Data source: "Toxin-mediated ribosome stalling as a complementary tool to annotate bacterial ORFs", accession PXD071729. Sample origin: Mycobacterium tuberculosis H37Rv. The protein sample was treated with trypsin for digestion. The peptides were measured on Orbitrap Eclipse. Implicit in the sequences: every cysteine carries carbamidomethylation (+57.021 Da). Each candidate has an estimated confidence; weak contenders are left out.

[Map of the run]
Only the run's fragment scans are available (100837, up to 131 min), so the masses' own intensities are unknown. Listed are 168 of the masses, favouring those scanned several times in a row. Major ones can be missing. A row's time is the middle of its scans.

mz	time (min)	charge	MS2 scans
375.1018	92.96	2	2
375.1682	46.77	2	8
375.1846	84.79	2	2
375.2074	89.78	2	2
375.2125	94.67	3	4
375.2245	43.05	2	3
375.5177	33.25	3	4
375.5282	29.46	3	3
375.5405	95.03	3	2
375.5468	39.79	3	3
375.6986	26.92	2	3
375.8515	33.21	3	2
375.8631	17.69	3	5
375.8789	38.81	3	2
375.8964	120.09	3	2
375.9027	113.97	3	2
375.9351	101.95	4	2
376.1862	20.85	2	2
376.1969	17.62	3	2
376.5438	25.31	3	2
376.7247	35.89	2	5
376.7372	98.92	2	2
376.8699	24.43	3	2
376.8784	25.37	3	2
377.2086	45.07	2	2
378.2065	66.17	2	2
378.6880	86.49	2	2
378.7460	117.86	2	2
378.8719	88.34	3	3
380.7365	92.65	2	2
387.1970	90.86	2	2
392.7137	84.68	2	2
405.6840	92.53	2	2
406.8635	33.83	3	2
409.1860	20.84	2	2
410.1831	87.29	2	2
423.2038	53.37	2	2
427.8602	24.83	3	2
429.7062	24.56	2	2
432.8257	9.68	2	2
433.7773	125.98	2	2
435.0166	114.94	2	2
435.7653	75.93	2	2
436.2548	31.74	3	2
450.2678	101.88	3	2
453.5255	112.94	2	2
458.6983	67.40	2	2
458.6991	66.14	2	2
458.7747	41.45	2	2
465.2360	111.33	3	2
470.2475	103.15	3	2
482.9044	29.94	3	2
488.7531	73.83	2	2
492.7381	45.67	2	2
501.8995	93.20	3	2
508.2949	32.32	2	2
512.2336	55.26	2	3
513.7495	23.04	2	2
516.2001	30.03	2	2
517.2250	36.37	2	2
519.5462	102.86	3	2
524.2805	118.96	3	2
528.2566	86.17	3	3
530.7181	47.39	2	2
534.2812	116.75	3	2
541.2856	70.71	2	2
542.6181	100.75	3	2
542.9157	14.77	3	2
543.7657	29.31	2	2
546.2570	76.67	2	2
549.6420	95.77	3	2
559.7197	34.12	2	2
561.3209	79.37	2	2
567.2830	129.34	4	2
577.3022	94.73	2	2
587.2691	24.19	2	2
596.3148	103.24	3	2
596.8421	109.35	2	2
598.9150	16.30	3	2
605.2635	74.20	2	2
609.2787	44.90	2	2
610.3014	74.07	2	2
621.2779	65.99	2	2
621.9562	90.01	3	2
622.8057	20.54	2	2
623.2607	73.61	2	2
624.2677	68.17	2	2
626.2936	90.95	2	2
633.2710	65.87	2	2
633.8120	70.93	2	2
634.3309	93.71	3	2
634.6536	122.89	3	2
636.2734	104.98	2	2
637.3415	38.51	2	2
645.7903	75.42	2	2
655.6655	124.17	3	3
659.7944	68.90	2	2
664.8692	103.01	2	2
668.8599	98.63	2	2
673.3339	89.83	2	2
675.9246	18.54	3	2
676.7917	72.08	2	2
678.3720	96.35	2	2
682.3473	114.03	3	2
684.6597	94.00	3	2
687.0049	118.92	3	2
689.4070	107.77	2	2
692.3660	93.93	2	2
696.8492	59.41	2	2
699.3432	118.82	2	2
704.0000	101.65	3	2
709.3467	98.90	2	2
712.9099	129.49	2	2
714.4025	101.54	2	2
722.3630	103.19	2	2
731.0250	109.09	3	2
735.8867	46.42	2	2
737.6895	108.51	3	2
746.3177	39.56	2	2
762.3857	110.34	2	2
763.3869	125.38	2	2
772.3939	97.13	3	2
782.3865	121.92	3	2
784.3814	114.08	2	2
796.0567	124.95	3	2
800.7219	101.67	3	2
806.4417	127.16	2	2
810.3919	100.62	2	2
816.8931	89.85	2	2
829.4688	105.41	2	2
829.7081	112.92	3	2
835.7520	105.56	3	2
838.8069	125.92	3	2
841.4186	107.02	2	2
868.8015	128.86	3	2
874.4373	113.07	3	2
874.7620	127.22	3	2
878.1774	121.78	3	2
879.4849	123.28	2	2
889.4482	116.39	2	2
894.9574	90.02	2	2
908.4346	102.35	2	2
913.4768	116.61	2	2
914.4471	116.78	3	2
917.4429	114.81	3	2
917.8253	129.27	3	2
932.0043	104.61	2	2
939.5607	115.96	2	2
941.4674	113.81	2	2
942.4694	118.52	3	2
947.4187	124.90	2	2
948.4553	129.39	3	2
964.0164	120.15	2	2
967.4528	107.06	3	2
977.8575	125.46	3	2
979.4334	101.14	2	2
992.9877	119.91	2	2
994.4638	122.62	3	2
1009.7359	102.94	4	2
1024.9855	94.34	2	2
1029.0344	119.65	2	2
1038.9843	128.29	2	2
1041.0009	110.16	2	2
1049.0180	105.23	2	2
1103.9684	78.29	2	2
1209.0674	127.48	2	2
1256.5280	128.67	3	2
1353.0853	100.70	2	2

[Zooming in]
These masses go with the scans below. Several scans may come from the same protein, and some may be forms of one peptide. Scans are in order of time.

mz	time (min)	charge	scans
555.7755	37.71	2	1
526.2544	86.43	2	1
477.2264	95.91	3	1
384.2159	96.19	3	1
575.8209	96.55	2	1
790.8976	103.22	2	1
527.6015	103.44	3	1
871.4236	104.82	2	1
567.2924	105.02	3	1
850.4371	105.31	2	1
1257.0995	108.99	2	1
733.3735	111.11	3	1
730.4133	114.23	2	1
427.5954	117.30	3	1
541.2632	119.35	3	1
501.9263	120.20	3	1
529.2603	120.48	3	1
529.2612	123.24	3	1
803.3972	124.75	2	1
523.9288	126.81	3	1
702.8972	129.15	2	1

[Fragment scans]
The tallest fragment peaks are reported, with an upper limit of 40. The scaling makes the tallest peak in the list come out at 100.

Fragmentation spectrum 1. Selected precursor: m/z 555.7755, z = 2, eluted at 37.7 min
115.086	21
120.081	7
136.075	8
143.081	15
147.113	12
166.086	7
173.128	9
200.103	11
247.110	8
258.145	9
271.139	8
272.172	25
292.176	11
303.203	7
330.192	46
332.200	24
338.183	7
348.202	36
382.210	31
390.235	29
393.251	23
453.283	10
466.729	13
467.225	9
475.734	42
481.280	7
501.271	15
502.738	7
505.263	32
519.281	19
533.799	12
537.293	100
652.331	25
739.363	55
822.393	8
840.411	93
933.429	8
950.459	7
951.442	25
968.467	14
Sequences that fit:
  AAQTSFDSGVK (99%)
From: Acyltransferase PapA3 (papA3, P9WIK5)
Fragment assignments:
115.086	21	a2
120.081	7	F immonium
136.075	8	none
143.081	15	b2
147.113	12	y1
166.086	7	none
173.128	9	none
200.103	11	int AQ
247.110	8	none
258.145	9	none
271.139	8	b3
272.172	25	none
292.176	11	none
303.203	7	y3
330.192	46	none
332.200	24	none
338.183	7	none
348.202	36	none
382.210	31	none
390.235	29	y4
393.251	23	none
453.283	10	none
466.729	13	none
467.225	9	none
475.734	42	y9-H2O 2+
481.280	7	none
501.271	15	none
502.738	7	none
505.263	32	y5
519.281	19	none
533.799	12	none
537.293	100	none
652.331	25	y6
739.363	55	y7
822.393	8	y8-H2O
840.411	93	y8
933.429	8	none
950.459	7	y9-H2O
951.442	25	y9-NH3
968.467	14	y9

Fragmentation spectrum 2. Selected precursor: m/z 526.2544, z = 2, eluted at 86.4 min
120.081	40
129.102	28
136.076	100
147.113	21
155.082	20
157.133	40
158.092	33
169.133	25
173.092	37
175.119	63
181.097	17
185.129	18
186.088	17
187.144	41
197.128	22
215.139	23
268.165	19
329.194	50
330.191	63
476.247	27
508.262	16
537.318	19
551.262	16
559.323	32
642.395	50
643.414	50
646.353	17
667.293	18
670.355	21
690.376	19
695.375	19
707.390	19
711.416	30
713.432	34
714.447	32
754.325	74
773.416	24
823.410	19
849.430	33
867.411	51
Sequences that fit:
  MAANLDFNR (45%)
From: Possible dioxygenase (Rv3161c, O53311), if the peptide is right
Fragment assignments:
120.081	40	F immonium
129.102	28	none
136.076	100	none
147.113	21	none
155.082	20	none
157.133	40	none
158.092	33	y1-NH3
169.133	25	none
173.092	37	none
175.119	63	y1
181.097	17	none
185.129	18	none
186.088	17	none
187.144	41	none
197.128	22	none
215.139	23	none
268.165	19	none
329.194	50	none
330.191	63	none
476.247	27	none
508.262	16	none
537.318	19	none
551.262	16	y4
559.323	32	none
642.395	50	none
643.414	50	none
646.353	17	none
667.293	18	none
670.355	21	none
690.376	19	none
695.375	19	none
707.390	19	none
711.416	30	none
713.432	34	none
714.447	32	none
754.325	74	none
773.416	24	none
823.410	19	none
849.430	33	y7
867.411	51	none

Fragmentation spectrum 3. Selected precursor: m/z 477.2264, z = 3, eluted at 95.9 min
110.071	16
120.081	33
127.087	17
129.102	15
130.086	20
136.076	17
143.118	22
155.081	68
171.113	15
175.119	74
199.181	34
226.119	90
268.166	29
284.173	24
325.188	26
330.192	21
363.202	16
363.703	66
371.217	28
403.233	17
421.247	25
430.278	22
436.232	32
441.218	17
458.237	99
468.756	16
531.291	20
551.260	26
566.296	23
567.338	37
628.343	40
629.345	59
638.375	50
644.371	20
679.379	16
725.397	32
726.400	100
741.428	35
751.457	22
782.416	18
Sequences that fit:
  GAPHM[+15.9949]AANLDFNR (90%)
From: Possible dioxygenase (Rv3161c, O53311)
Fragment assignments:
110.071	16	H immonium
120.081	33	F immonium
127.087	17	none
129.102	15	none
130.086	20	none
136.076	17	none
143.118	22	none
155.081	68	none
171.113	15	none
175.119	74	y1
199.181	34	none
226.119	90	b3
268.166	29	none
284.173	24	none
325.188	26	none
330.192	21	none
363.202	16	none
363.703	66	none
371.217	28	none
403.233	17	none
421.247	25	none
430.278	22	none
436.232	32	y3
441.218	17	none
458.237	99	none
468.756	16	none
531.291	20	none
551.260	26	y4
566.296	23	none
567.338	37	none
628.343	40	none
629.345	59	none
638.375	50	none
644.371	20	none
679.379	16	none
725.397	32	none
726.400	100	none
741.428	35	none
751.457	22	none
782.416	18	none

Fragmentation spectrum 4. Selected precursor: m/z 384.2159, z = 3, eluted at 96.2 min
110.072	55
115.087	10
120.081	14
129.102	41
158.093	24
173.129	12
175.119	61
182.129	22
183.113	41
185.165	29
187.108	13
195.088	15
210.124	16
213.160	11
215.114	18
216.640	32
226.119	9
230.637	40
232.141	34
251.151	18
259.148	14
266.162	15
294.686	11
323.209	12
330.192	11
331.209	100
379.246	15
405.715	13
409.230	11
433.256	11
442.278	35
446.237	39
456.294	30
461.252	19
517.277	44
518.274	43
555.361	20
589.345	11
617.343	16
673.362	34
Sequences that fit:
  QVIHGVADVGR (99%)
From: Probable adenylyltransferase/sulfurtransferase MoeZ (moeZ, P9WMN7)
Fragment assignments:
110.072	55	H immonium
115.087	10	none
120.081	14	none
129.102	41	none
158.093	24	y1-NH3
173.129	12	none
175.119	61	y1
182.129	22	none
183.113	41	none
185.165	29	int VI-CO
187.108	13	none
195.088	15	int HG
210.124	16	b2-H2O
213.160	11	int VI
215.114	18	y2-NH3
216.640	32	none
226.119	9	none
230.637	40	b4-H2O 2+
232.141	34	y2
251.151	18	int IH
259.148	14	b5-H2O 2+
266.162	15	none
294.686	11	none
323.209	12	b3-H2O
330.192	11	none
331.209	100	y3
379.246	15	none
405.715	13	y8 2+
409.230	11	none
433.256	11	none
442.278	35	none
446.237	39	y4
456.294	30	none
461.252	19	b4-NH3
517.277	44	y5
518.274	43	b5-NH3
555.361	20	none
589.345	11	none
617.343	16	b6-NH3
673.362	34	y7

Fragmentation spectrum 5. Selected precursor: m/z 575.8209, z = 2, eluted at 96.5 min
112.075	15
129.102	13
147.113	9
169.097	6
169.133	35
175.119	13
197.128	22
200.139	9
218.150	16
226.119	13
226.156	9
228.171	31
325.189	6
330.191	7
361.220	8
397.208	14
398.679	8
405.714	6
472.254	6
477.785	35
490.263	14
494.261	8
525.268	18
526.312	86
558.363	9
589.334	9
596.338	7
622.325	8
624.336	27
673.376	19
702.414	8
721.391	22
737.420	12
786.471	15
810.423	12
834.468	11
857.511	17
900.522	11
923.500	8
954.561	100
Sequences that fit:
  QVIHGVADVGR (90%)
From: Probable adenylyltransferase/sulfurtransferase MoeZ (moeZ, P9WMN7)
Fragment assignments:
112.075	15	none
129.102	13	none
147.113	9	none
169.097	6	none
169.133	35	none
175.119	13	y1
197.128	22	none
200.139	9	a2
218.150	16	none
226.119	13	none
226.156	9	none
228.171	31	none
325.189	6	none
330.191	7	none
361.220	8	none
397.208	14	none
398.679	8	none
405.714	6	y8 2+
472.254	6	none
477.785	35	none
490.263	14	none
494.261	8	none
525.268	18	none
526.312	86	none
558.363	9	none
589.334	9	none
596.338	7	none
622.325	8	none
624.336	27	none
673.376	19	none
702.414	8	none
721.391	22	none
737.420	12	none
786.471	15	none
810.423	12	y8
834.468	11	none
857.511	17	none
900.522	11	none
923.500	8	y9
954.561	100	none
Probable second peptide in the scan: VPPALDQVIAK, 2+, precursor 575.85. Ions: y1 147.113, b2 197.128, y2 218.150, y5 558.363, b7 721.391, y7 786.471, y8 857.511, y9 954.561

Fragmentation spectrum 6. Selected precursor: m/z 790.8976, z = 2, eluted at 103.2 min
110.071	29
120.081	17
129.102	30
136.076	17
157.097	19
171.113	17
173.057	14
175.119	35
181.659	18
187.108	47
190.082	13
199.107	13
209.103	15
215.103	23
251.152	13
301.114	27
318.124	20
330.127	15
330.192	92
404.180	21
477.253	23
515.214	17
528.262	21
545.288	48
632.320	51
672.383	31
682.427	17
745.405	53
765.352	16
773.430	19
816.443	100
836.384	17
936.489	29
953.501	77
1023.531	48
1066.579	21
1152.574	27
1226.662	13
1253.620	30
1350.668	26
Sequences that fit:
  DVDGQLHALSPICR (99%)
From: Possible dioxygenase (Rv3161c, O53311)
Fragment assignments:
110.071	29	H immonium
120.081	17	none
129.102	30	none
136.076	17	none
157.097	19	none
171.113	17	none
173.057	14	int DG
175.119	35	y1
181.659	18	none
187.108	47	a2
190.082	13	none
199.107	13	none
209.103	15	int HA
215.103	23	b2
251.152	13	int LH
301.114	27	int DGQ
318.124	20	y2-NH3
330.127	15	b3
330.192	92	none
404.180	21	none
477.253	23	y8 2+
515.214	17	b5
528.262	21	y4-NH3
545.288	48	y4
632.320	51	y5
672.383	31	none
682.427	17	none
745.405	53	y6
765.352	16	b7
773.430	19	none
816.443	100	y7
836.384	17	b8
936.489	29	none
953.501	77	y8
1023.531	48	none
1066.579	21	y9
1152.574	27	none
1226.662	13	none
1253.620	30	none
1350.668	26	none
Probable second peptide in the scan: TMPTESYTPWITR, 2+, precursor 791.88. Ions: y5 672.383, y6 773.430, y7 936.489, y8 1023.531, y9 1152.574, y10 1253.620, y11 1350.668

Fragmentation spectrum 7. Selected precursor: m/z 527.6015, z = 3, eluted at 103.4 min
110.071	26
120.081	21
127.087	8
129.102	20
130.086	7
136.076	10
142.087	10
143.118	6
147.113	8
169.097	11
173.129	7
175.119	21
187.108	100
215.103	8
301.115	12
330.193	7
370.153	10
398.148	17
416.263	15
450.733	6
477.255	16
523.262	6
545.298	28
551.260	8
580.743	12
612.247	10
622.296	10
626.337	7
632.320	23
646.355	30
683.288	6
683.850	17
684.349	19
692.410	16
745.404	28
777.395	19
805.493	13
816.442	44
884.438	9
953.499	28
Same neutral mass as scan 6, in a different charge state and at about the same time. Recurring here: that scan's b2, y1, y5, y6, y7, y8 and y8 2+.
Sequences that fit:
  DVDGQLHALSPICR (99%)
From: Possible dioxygenase (Rv3161c, O53311)
Fragment assignments:
110.071	26	H immonium
120.081	21	none
127.087	8	none
129.102	20	none
130.086	7	none
136.076	10	none
142.087	10	none
143.118	6	none
147.113	8	none
169.097	11	none
173.129	7	none
175.119	21	y1
187.108	100	a2
215.103	8	b2
301.115	12	int DGQ
330.193	7	none
370.153	10	none
398.148	17	none
416.263	15	none
450.733	6	none
477.255	16	y8 2+
523.262	6	none
545.298	28	none
551.260	8	none
580.743	12	none
612.247	10	none
622.296	10	none
626.337	7	y11 2+
632.320	23	y5
646.355	30	none
683.288	6	none
683.850	17	y12 2+
684.349	19	y12 2+ isotope
692.410	16	none
745.404	28	y6
777.395	19	none
805.493	13	none
816.442	44	y7
884.438	9	none
953.499	28	y8
Probable second peptide in the scan: VAGKPAPALMTEAVAR, 3+, precursor 527.96. Ions: y4 416.263, y6 646.355, b8 692.410, y7 777.395, b9 805.493

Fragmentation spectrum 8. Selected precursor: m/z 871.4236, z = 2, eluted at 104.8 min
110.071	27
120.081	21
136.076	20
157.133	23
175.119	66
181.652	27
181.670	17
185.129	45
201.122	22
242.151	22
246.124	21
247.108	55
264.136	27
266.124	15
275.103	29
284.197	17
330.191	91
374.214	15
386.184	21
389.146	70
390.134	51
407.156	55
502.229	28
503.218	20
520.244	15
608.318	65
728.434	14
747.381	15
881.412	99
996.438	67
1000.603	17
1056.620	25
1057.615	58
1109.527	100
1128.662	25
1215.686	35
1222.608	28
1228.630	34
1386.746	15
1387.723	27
Sequences that fit:
  QYDLILDGTDNFATR (99%)
From: Probable adenylyltransferase/sulfurtransferase MoeZ (moeZ, P9WMN7)
Fragment assignments:
110.071	27	none
120.081	21	F immonium
136.076	20	Y immonium
157.133	23	none
175.119	66	y1
181.652	27	none
181.670	17	none
185.129	45	none
201.122	22	none
242.151	22	none
246.124	21	none
247.108	55	none
264.136	27	a2
266.124	15	none
275.103	29	b2-NH3
284.197	17	none
330.191	91	none
374.214	15	none
386.184	21	none
389.146	70	b3-H2O
390.134	51	b3-NH3
407.156	55	b3
502.229	28	b4-H2O
503.218	20	b4-NH3
520.244	15	b4
608.318	65	y5
728.434	14	none
747.381	15	none
881.412	99	y8
996.438	67	y9
1000.603	17	none
1056.620	25	none
1057.615	58	none
1109.527	100	y10
1128.662	25	none
1215.686	35	none
1222.608	28	y11
1228.630	34	none
1386.746	15	none
1387.723	27	none

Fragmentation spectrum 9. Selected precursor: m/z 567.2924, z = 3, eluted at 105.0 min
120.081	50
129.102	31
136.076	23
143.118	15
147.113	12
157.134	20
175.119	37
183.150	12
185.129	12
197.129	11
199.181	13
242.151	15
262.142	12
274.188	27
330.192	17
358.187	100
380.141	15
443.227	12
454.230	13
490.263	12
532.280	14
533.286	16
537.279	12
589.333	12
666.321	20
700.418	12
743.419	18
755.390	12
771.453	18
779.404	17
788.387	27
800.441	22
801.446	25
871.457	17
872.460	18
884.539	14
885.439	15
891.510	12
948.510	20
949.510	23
Sequences that fit:
  QTLEPFVPGGGDLDVR (90%)
From: Possible dioxygenase (Rv3161c, O53311)
Fragment assignments:
120.081	50	F immonium
129.102	31	none
136.076	23	none
143.118	15	none
147.113	12	none
157.134	20	none
175.119	37	y1
183.150	12	none
185.129	12	none
197.129	11	none
199.181	13	none
242.151	15	none
262.142	12	none
274.188	27	y2
330.192	17	none
358.187	100	none
380.141	15	none
443.227	12	y9 2+
454.230	13	b4-H2O
490.263	12	none
532.280	14	none
533.286	16	none
537.279	12	none
589.333	12	none
666.321	20	none
700.418	12	none
743.419	18	none
755.390	12	none
771.453	18	none
779.404	17	none
788.387	27	y8
800.441	22	none
801.446	25	none
871.457	17	none
872.460	18	none
884.539	14	none
885.439	15	y9
891.510	12	none
948.510	20	none
949.510	23	none

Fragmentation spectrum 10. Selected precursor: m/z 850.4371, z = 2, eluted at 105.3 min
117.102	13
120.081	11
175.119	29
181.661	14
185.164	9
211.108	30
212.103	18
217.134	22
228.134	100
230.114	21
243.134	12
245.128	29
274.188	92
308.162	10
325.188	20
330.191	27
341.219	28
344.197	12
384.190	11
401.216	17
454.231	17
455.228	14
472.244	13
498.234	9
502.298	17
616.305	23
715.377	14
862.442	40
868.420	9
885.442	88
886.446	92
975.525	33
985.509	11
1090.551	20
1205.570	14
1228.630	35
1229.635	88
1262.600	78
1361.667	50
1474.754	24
Same neutral mass as scan 9, in a different charge state and at about the same time. Shared peaks include that scan's y1, y2 and y9.
Sequences that fit:
  QTLEPFVPGGGDLDVR (90%)
From: Possible dioxygenase (Rv3161c, O53311)
Fragment assignments:
117.102	13	none
120.081	11	F immonium
175.119	29	y1
181.661	14	none
185.164	9	none
211.108	30	none
212.103	18	b2-H2O
217.134	22	none
228.134	100	none
230.114	21	b2
243.134	12	none
245.128	29	none
274.188	92	y2
308.162	10	none
325.188	20	b3-H2O
330.191	27	none
341.219	28	none
344.197	12	int PFV
384.190	11	none
401.216	17	int FVPG
454.231	17	b4-H2O
455.228	14	none
472.244	13	b4
498.234	9	none
502.298	17	y4
616.305	23	none
715.377	14	none
862.442	40	none
868.420	9	y9-NH3
885.442	88	y9
886.446	92	y9 isotope
975.525	33	none
985.509	11	none
1090.551	20	none
1205.570	14	none
1228.630	35	y12
1229.635	88	none
1262.600	78	none
1361.667	50	none
1474.754	24	none

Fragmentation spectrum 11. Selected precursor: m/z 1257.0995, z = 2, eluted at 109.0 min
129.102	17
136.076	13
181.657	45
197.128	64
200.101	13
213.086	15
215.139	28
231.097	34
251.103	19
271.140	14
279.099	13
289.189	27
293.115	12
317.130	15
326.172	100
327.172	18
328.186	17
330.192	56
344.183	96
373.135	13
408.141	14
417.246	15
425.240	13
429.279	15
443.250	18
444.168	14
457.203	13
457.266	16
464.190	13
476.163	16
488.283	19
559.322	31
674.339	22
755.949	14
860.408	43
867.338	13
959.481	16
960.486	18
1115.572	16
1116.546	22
Sequences that fit:
  ITELVDYEQFCGVVADDAAQAAK (99%)
From: Probable adenylyltransferase/sulfurtransferase MoeZ (moeZ, P9WMN7)
Fragment assignments:
129.102	17	y1-H2O
136.076	13	Y immonium
181.657	45	none
197.128	64	b2-H2O
200.101	13	int AQ
213.086	15	int TE-H2O
215.139	28	b2
231.097	34	int TE
251.103	19	int DY-CO
271.140	14	int AAQ
279.099	13	int DY
289.189	27	y3
293.115	12	int YE
317.130	15	int CGV
326.172	100	b3-H2O
327.172	18	none
328.186	17	int LVD
330.192	56	none
344.183	96	b3
373.135	13	int ADDA
408.141	14	int DYE
417.246	15	y4
425.240	13	none
429.279	15	none
443.250	18	int TELV
444.168	14	none
457.203	13	none
457.266	16	b4
464.190	13	none
476.163	16	none
488.283	19	y5
559.322	31	y6
674.339	22	none
755.949	14	none
860.408	43	y9
867.338	13	none
959.481	16	y10
960.486	18	y10 isotope
1115.572	16	y12
1116.546	22	none

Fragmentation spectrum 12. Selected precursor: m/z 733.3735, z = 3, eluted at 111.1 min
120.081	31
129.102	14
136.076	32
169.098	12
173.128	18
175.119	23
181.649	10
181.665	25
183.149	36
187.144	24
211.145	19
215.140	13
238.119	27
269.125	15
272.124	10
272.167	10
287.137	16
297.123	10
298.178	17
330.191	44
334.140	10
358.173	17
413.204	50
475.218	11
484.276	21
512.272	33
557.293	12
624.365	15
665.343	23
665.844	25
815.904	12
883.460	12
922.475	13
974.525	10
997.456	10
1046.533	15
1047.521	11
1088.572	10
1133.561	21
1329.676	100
Sequences that fit:
  ASQAPISDVPVSYMQAQHIR (90%)
From: Acyltransferase PapA3 (papA3, P9WIK5)
Fragment assignments:
120.081	31	none
129.102	14	none
136.076	32	Y immonium
169.098	12	none
173.128	18	none
175.119	23	y1
181.649	10	none
181.665	25	none
183.149	36	none
187.144	24	none
211.145	19	none
215.140	13	none
238.119	27	none
269.125	15	b3-H2O
272.124	10	none
272.167	10	none
287.137	16	b3
297.123	10	none
298.178	17	int PIS
330.191	44	none
334.140	10	none
358.173	17	b4
413.204	50	int PISD
475.218	11	none
484.276	21	none
512.272	33	int PISDV
557.293	12	none
624.365	15	y5
665.343	23	y11 2+
665.844	25	y11 2+ isotope
815.904	12	y14 2+
883.460	12	y7
922.475	13	none
974.525	10	none
997.456	10	none
1046.533	15	y8
1047.521	11	none
1088.572	10	none
1133.561	21	y9
1329.676	100	y11

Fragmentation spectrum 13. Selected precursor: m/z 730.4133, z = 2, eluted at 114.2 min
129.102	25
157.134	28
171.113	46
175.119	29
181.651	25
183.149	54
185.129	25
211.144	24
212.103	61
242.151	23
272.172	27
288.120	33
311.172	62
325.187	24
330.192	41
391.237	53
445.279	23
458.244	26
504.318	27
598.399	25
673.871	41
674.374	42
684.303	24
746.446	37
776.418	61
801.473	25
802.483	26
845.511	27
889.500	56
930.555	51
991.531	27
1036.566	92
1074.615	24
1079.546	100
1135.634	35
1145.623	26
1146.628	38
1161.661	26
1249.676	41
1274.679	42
Sequences that fit:
  IPNVFLTTEGLQK (99%)
From: Uncharacterized ABC transporter permease Rv0072 (Rv0072, P9WG17)
Fragment assignments:
129.102	25	y1-H2O
157.134	28	none
171.113	46	none
175.119	29	none
181.651	25	none
183.149	54	a2
185.129	25	none
211.144	24	b2
212.103	61	none
242.151	23	none
272.172	27	none
288.120	33	int TEG
311.172	62	int PNV
325.187	24	b3
330.192	41	none
391.237	53	none
445.279	23	y4
458.244	26	none
504.318	27	none
598.399	25	none
673.871	41	y12 2+
674.374	42	y12 2+ isotope
684.303	24	none
746.446	37	none
776.418	61	y7
801.473	25	none
802.483	26	none
845.511	27	none
889.500	56	y8
930.555	51	none
991.531	27	none
1036.566	92	y9
1074.615	24	none
1079.546	100	none
1135.634	35	y10
1145.623	26	none
1146.628	38	none
1161.661	26	none
1249.676	41	y11
1274.679	42	none
Probable second peptide in the scan: VAESTQVLELPFK, 2+, precursor 730.91. Ions: b2 171.113, y3 391.237, y4 504.318, y6 746.446, y7 845.511, y9 1074.615

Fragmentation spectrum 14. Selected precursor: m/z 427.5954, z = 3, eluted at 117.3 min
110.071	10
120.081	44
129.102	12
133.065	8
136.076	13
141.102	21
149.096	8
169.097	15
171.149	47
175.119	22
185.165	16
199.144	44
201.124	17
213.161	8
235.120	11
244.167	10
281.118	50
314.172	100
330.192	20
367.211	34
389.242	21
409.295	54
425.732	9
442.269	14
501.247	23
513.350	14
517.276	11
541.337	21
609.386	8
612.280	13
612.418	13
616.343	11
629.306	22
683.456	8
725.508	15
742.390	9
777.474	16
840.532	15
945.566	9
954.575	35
Sequences that fit:
  VGAVNDLVRPLK (90%)
From: Uncharacterized ABC transporter permease Rv0072 (Rv0072, P9WG17)
Fragment assignments:
110.071	10	none
120.081	44	none
129.102	12	a2
133.065	8	none
136.076	13	none
141.102	21	none
149.096	8	none
169.097	15	none
171.149	47	none
175.119	22	none
185.165	16	none
199.144	44	none
201.124	17	none
213.161	8	none
235.120	11	none
244.167	10	none
281.118	50	none
314.172	100	none
330.192	20	none
367.211	34	none
389.242	21	none
409.295	54	none
425.732	9	none
442.269	14	none
501.247	23	none
513.350	14	y4
517.276	11	none
541.337	21	none
609.386	8	none
612.280	13	none
612.418	13	y5
616.343	11	none
629.306	22	none
683.456	8	none
725.508	15	y6
742.390	9	none
777.474	16	none
840.532	15	y7
945.566	9	none
954.575	35	y8
Probable second peptide in the scan: KAEIVLQYYR, 3+, precursor 428.24. Ions: y1 175.119, b4 442.269, y3 501.247, b5 541.337, y4 629.306, y5 742.390

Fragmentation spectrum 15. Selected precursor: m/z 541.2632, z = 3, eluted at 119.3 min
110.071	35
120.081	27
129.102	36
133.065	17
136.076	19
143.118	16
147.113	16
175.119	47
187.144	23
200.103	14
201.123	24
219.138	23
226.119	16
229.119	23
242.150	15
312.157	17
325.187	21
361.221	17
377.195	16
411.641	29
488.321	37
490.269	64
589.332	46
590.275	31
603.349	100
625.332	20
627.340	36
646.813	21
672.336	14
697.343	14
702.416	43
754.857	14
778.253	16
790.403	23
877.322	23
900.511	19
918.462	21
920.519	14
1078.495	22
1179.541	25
Sequences that fit:
  IDTLTCQYHLW[+15.9949]R (90%)
From: Possible dioxygenase (Rv3161c, O53311)
Fragment assignments:
110.071	35	H immonium
120.081	27	none
129.102	36	none
133.065	17	none
136.076	19	Y immonium
143.118	16	none
147.113	16	none
175.119	47	y1
187.144	23	none
200.103	14	none
201.123	24	a2
219.138	23	none
226.119	16	none
229.119	23	b2
242.150	15	none
312.157	17	b3-H2O
325.187	21	none
361.221	17	none
377.195	16	y2
411.641	29	none
488.321	37	none
490.269	64	none
589.332	46	none
590.275	31	y8 2+
603.349	100	none
625.332	20	none
627.340	36	y4
646.813	21	y9 2+
672.336	14	none
697.343	14	y10 2+
702.416	43	none
754.857	14	y11 2+
778.253	16	none
790.403	23	y5
877.322	23	none
900.511	19	none
918.462	21	y6
920.519	14	none
1078.495	22	y7
1179.541	25	y8

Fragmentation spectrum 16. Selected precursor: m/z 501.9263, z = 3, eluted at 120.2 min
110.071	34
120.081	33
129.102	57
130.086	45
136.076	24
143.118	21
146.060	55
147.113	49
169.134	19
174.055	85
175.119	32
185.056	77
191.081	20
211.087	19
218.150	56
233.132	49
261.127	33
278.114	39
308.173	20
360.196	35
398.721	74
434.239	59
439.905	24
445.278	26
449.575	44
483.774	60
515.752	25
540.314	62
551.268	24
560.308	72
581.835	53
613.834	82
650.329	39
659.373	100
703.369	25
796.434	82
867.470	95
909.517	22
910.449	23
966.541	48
Sequences that fit:
  SW[+3.9949]M[+15.9949]LVAHVDQVAK (90%)
From: Possible dioxygenase (Rv3161c, O53311)
Fragment assignments:
110.071	34	H immonium
120.081	33	none
129.102	57	y1-H2O
130.086	45	y1-NH3
136.076	24	none
143.118	21	none
146.060	55	none
147.113	49	y1
169.134	19	none
174.055	85	none
175.119	32	none
185.056	77	none
191.081	20	none
211.087	19	none
218.150	56	y2
233.132	49	int M[+15.9949]L-CO
261.127	33	int M[+15.9949]L
278.114	39	b2
308.173	20	int VAH
360.196	35	int M[+15.9949]LV
398.721	74	y7 2+
434.239	59	y8 2+
439.905	24	none
445.278	26	y4
449.575	44	none
483.774	60	y9 2+
515.752	25	none
540.314	62	y10 2+
551.268	24	none
560.308	72	y5
581.835	53	y11-CH4SO 2+
613.834	82	y11 2+
650.329	39	none
659.373	100	y6
703.369	25	none
796.434	82	y7
867.470	95	y8
909.517	22	none
910.449	23	none
966.541	48	y9

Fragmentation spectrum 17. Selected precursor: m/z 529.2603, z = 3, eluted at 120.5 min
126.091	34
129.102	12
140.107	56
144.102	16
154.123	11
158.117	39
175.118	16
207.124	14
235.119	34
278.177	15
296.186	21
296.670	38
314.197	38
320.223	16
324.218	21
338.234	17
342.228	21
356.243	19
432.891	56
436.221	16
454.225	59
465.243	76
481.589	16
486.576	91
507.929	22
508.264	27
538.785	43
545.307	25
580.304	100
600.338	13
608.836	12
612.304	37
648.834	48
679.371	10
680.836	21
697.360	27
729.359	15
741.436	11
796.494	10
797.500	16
Sequences that fit:
  GAPHM[+15.9949]AANLDFNRR (90%)
From: Possible dioxygenase (Rv3161c, O53311)
Fragment assignments:
126.091	34	none
129.102	12	none
140.107	56	none
144.102	16	none
154.123	11	none
158.117	39	none
175.118	16	y1
207.124	14	none
235.119	34	none
278.177	15	none
296.186	21	none
296.670	38	y4 2+
314.197	38	y2-NH3
320.223	16	none
324.218	21	none
338.234	17	none
342.228	21	none
356.243	19	none
432.891	56	none
436.221	16	none
454.225	59	y11 3+
465.243	76	none
481.589	16	none
486.576	91	y12 3+
507.929	22	parent-CH4SO 3+
508.264	27	parent-CH4SO 3+ isotope
538.785	43	y9 2+
545.307	25	none
580.304	100	y10-CH4SO 2+
600.338	13	none
608.836	12	none
612.304	37	y10 2+
648.834	48	y11-CH4SO 2+
679.371	10	none
680.836	21	y11 2+
697.360	27	y12-CH4SO 2+
729.359	15	y12 2+
741.436	11	none
796.494	10	none
797.500	16	none

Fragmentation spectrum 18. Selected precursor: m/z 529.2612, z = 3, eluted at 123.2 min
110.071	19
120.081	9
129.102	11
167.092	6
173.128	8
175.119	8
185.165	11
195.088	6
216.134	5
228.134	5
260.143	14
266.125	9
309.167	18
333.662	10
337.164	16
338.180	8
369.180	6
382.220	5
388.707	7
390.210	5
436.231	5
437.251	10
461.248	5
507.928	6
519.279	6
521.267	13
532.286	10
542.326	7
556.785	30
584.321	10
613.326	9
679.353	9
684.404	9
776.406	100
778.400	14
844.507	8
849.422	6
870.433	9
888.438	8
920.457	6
Compared with scan 3, this peptide measures about 156.10 Da heavier. Shared peaks include scan 3's y1 and y3. Shifted by that mass: that scan's b3 to 382.220 (b4 here).
Sequences that fit:
  RGAPHM[+15.9949]AANLDFNR (99%)
From: Possible dioxygenase (Rv3161c, O53311)
Fragment assignments:
110.071	19	H immonium
120.081	9	F immonium
129.102	11	none
167.092	6	none
173.128	8	none
175.119	8	y1
185.165	11	none
195.088	6	none
216.134	5	none
228.134	5	none
260.143	14	b5 2+
266.125	9	none
309.167	18	none
333.662	10	b6 2+
337.164	16	none
338.180	8	none
369.180	6	b7 2+
382.220	5	b4
388.707	7	none
390.210	5	none
436.231	5	y3
437.251	10	none
461.248	5	none
507.928	6	parent-CH4SO 3+
519.279	6	b5
521.267	13	none
532.286	10	none
542.326	7	none
556.785	30	none
584.321	10	none
613.326	9	none
679.353	9	none
684.404	9	none
776.406	100	none
778.400	14	none
844.507	8	none
849.422	6	y7
870.433	9	none
888.438	8	none
920.457	6	y8

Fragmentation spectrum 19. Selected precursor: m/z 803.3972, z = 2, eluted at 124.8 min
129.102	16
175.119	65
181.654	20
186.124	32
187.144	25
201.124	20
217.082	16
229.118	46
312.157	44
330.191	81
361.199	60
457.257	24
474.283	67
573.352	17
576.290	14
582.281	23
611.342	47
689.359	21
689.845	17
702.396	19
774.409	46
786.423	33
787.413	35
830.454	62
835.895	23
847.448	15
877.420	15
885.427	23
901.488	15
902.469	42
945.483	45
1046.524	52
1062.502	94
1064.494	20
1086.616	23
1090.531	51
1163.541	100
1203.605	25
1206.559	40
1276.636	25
Compared with scan 15, this peptide measures about 15.99 Da lighter. Recurring here: that scan's b2 and y1. Moved by the same mass: scan 15's y2 to 361.199, y4 to 611.342, y5 to 774.409, y6 to 902.469, y7 to 1062.502.
Sequences that fit:
  IDTLTCQYHLWR (99%)
From: Possible dioxygenase (Rv3161c, O53311)
Fragment assignments:
129.102	16	none
175.119	65	y1
181.654	20	none
186.124	32	none
187.144	25	none
201.124	20	a2
217.082	16	int DT
229.118	46	b2
312.157	44	b3-H2O
330.191	81	none
361.199	60	y2
457.257	24	y3-NH3
474.283	67	y3
573.352	17	none
576.290	14	none
582.281	23	y8 2+
611.342	47	y4
689.359	21	none
689.845	17	none
702.396	19	none
774.409	46	y5
786.423	33	none
787.413	35	none
830.454	62	none
835.895	23	none
847.448	15	none
877.420	15	none
885.427	23	y6-NH3
901.488	15	none
902.469	42	y6
945.483	45	none
1046.524	52	none
1062.502	94	y7
1064.494	20	none
1086.616	23	none
1090.531	51	none
1163.541	100	y8
1203.605	25	none
1206.559	40	none
1276.636	25	y9

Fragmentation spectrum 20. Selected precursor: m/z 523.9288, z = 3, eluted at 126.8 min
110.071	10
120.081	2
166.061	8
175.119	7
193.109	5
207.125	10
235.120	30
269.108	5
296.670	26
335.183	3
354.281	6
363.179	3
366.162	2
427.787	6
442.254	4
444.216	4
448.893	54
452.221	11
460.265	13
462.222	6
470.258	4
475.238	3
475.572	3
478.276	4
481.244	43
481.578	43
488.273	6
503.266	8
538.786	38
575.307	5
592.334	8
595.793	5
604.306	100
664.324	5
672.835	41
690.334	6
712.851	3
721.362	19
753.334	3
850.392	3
Relative to scan 17, the neutral mass is about 15.99 Da lighter. Recurring here: that scan's y1, y4 2+ and y9 2+. Shifted by that mass, divided by the ion's charge: that scan's y10 2+ to 604.306, y11 2+ to 672.835, y11 3+ to 448.893, y12 2+ to 721.362, y12 3+ to 481.244.
Sequences that fit:
  GAPHMAANLDFNRR (99%)
From: Possible dioxygenase (Rv3161c, O53311)
Fragment assignments:
110.071	10	H immonium
120.081	2	F immonium
166.061	8	none
175.119	7	y1
193.109	5	none
207.125	10	int PH-CO
235.120	30	int PH
269.108	5	int HM
296.670	26	y4 2+
335.183	3	a4
354.281	6	none
363.179	3	b4
366.162	2	int PHM
427.787	6	none
442.254	4	none
444.216	4	none
448.893	54	y11 3+
452.221	11	none
460.265	13	none
462.222	6	none
470.258	4	none
475.238	3	none
475.572	3	none
478.276	4	none
481.244	43	y12 3+
481.578	43	y12 3+ isotope
488.273	6	none
503.266	8	y8 2+
538.786	38	y9 2+
575.307	5	y4-NH3
592.334	8	y4
595.793	5	y10-NH3 2+
604.306	100	y10 2+
664.324	5	y11-NH3 2+
672.835	41	y11 2+
690.334	6	y5-NH3
712.851	3	y12-NH3 2+
721.362	19	y12 2+
753.334	3	none
850.392	3	none

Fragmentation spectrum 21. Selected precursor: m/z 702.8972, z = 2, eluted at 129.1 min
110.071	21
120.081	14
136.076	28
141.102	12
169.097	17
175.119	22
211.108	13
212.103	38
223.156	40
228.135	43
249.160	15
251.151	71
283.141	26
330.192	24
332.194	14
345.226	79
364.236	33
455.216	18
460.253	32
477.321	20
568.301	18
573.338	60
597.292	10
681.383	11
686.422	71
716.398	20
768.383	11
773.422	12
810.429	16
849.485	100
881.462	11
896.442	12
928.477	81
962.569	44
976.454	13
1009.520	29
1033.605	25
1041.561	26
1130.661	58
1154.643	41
Sequences that fit:
  HLIIPDLGVDGQK (90%)
From: Probable adenylyltransferase/sulfurtransferase MoeZ (moeZ, P9WMN7)
Fragment assignments:
110.071	21	H immonium
120.081	14	none
136.076	28	none
141.102	12	none
169.097	17	none
175.119	22	none
211.108	13	none
212.103	38	none
223.156	40	a2
228.135	43	none
249.160	15	none
251.151	71	b2
283.141	26	none
330.192	24	none
332.194	14	y3
345.226	79	none
364.236	33	b3
455.216	18	none
460.253	32	none
477.321	20	b4
568.301	18	none
573.338	60	none
597.292	10	int PDLGVD
681.383	11	none
686.422	71	none
716.398	20	y7
768.383	11	none
773.422	12	none
810.429	16	none
849.485	100	none
881.462	11	none
896.442	12	none
928.477	81	y9
962.569	44	none
976.454	13	none
1009.520	29	none
1033.605	25	none
1041.561	26	y10
1130.661	58	none
1154.643	41	y11
Probable second peptide in the scan: VQFQSGGANSPALYLLDGLR, 3+, precursor 702.70. Ions: y1 175.119, b2 228.135, y3 345.226, y4 460.253, y5 573.338, y6 686.422, y7 849.485, y8 962.569, b10 976.454, y9 1033.605, y10 1130.661

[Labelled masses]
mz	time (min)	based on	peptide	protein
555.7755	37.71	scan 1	AAQTSFDSGVK	papA3
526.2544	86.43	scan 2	MAANLDFNR (only a guess)	Possible dioxygenase (O53311), if the peptide is right
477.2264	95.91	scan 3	GAPHM[+15.9949]AANLDFNR	Possible dioxygenase (O53311)
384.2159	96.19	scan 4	QVIHGVADVGR	moeZ
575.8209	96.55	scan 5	QVIHGVADVGR	moeZ
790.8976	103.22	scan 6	DVDGQLHALSPICR	Possible dioxygenase (O53311)
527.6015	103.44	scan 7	DVDGQLHALSPICR	Possible dioxygenase (O53311)
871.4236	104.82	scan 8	QYDLILDGTDNFATR	moeZ
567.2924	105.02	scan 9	QTLEPFVPGGGDLDVR	Possible dioxygenase (O53311)
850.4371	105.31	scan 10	QTLEPFVPGGGDLDVR	Possible dioxygenase (O53311)
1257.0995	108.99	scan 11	ITELVDYEQFCGVVADDAAQAAK	moeZ
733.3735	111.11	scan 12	ASQAPISDVPVSYMQAQHIR	papA3
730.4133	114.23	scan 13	IPNVFLTTEGLQK	Rv0072
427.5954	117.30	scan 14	VGAVNDLVRPLK	Rv0072
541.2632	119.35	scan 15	IDTLTCQYHLW[+15.9949]R	Possible dioxygenase (O53311)
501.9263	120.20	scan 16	SW[+3.9949]M[+15.9949]LVAHVDQVAK	Possible dioxygenase (O53311)
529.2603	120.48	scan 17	GAPHM[+15.9949]AANLDFNRR	Possible dioxygenase (O53311)
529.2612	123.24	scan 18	RGAPHM[+15.9949]AANLDFNR	Possible dioxygenase (O53311)
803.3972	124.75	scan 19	IDTLTCQYHLWR	Possible dioxygenase (O53311)
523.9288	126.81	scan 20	GAPHMAANLDFNRR	Possible dioxygenase (O53311)
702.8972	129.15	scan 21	HLIIPDLGVDGQK	moeZ

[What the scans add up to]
- Scans 1 and 12: 2 peptides of Acyltransferase PapA3 (papA3, P9WIK5). These scans cover residues 35-54 and 350-360 of its 472 residues.
- Scans 3, 6, 7, 9, 10, 15, 16, 17, 18, 19 and 20: 7 peptides of Possible dioxygenase (Rv3161c, O53311). These scans cover residues 52-64, 83-96, 110-121, 129-143 and 222-237 of its 382 residues. Scan 2 may belong here too.
- Scans 4, 5, 8, 11 and 21: 4 peptides of Probable adenylyltransferase/sulfurtransferase MoeZ (moeZ, P9WMN7). These scans cover residues 26-38, 85-95, 132-146 and 263-285 of its 392 residues.
- Scans 13 and 14: 2 peptides of Uncharacterized ABC transporter permease Rv0072 (Rv0072, P9WG17). These scans cover residues 171-183 and 214-225 of its 349 residues.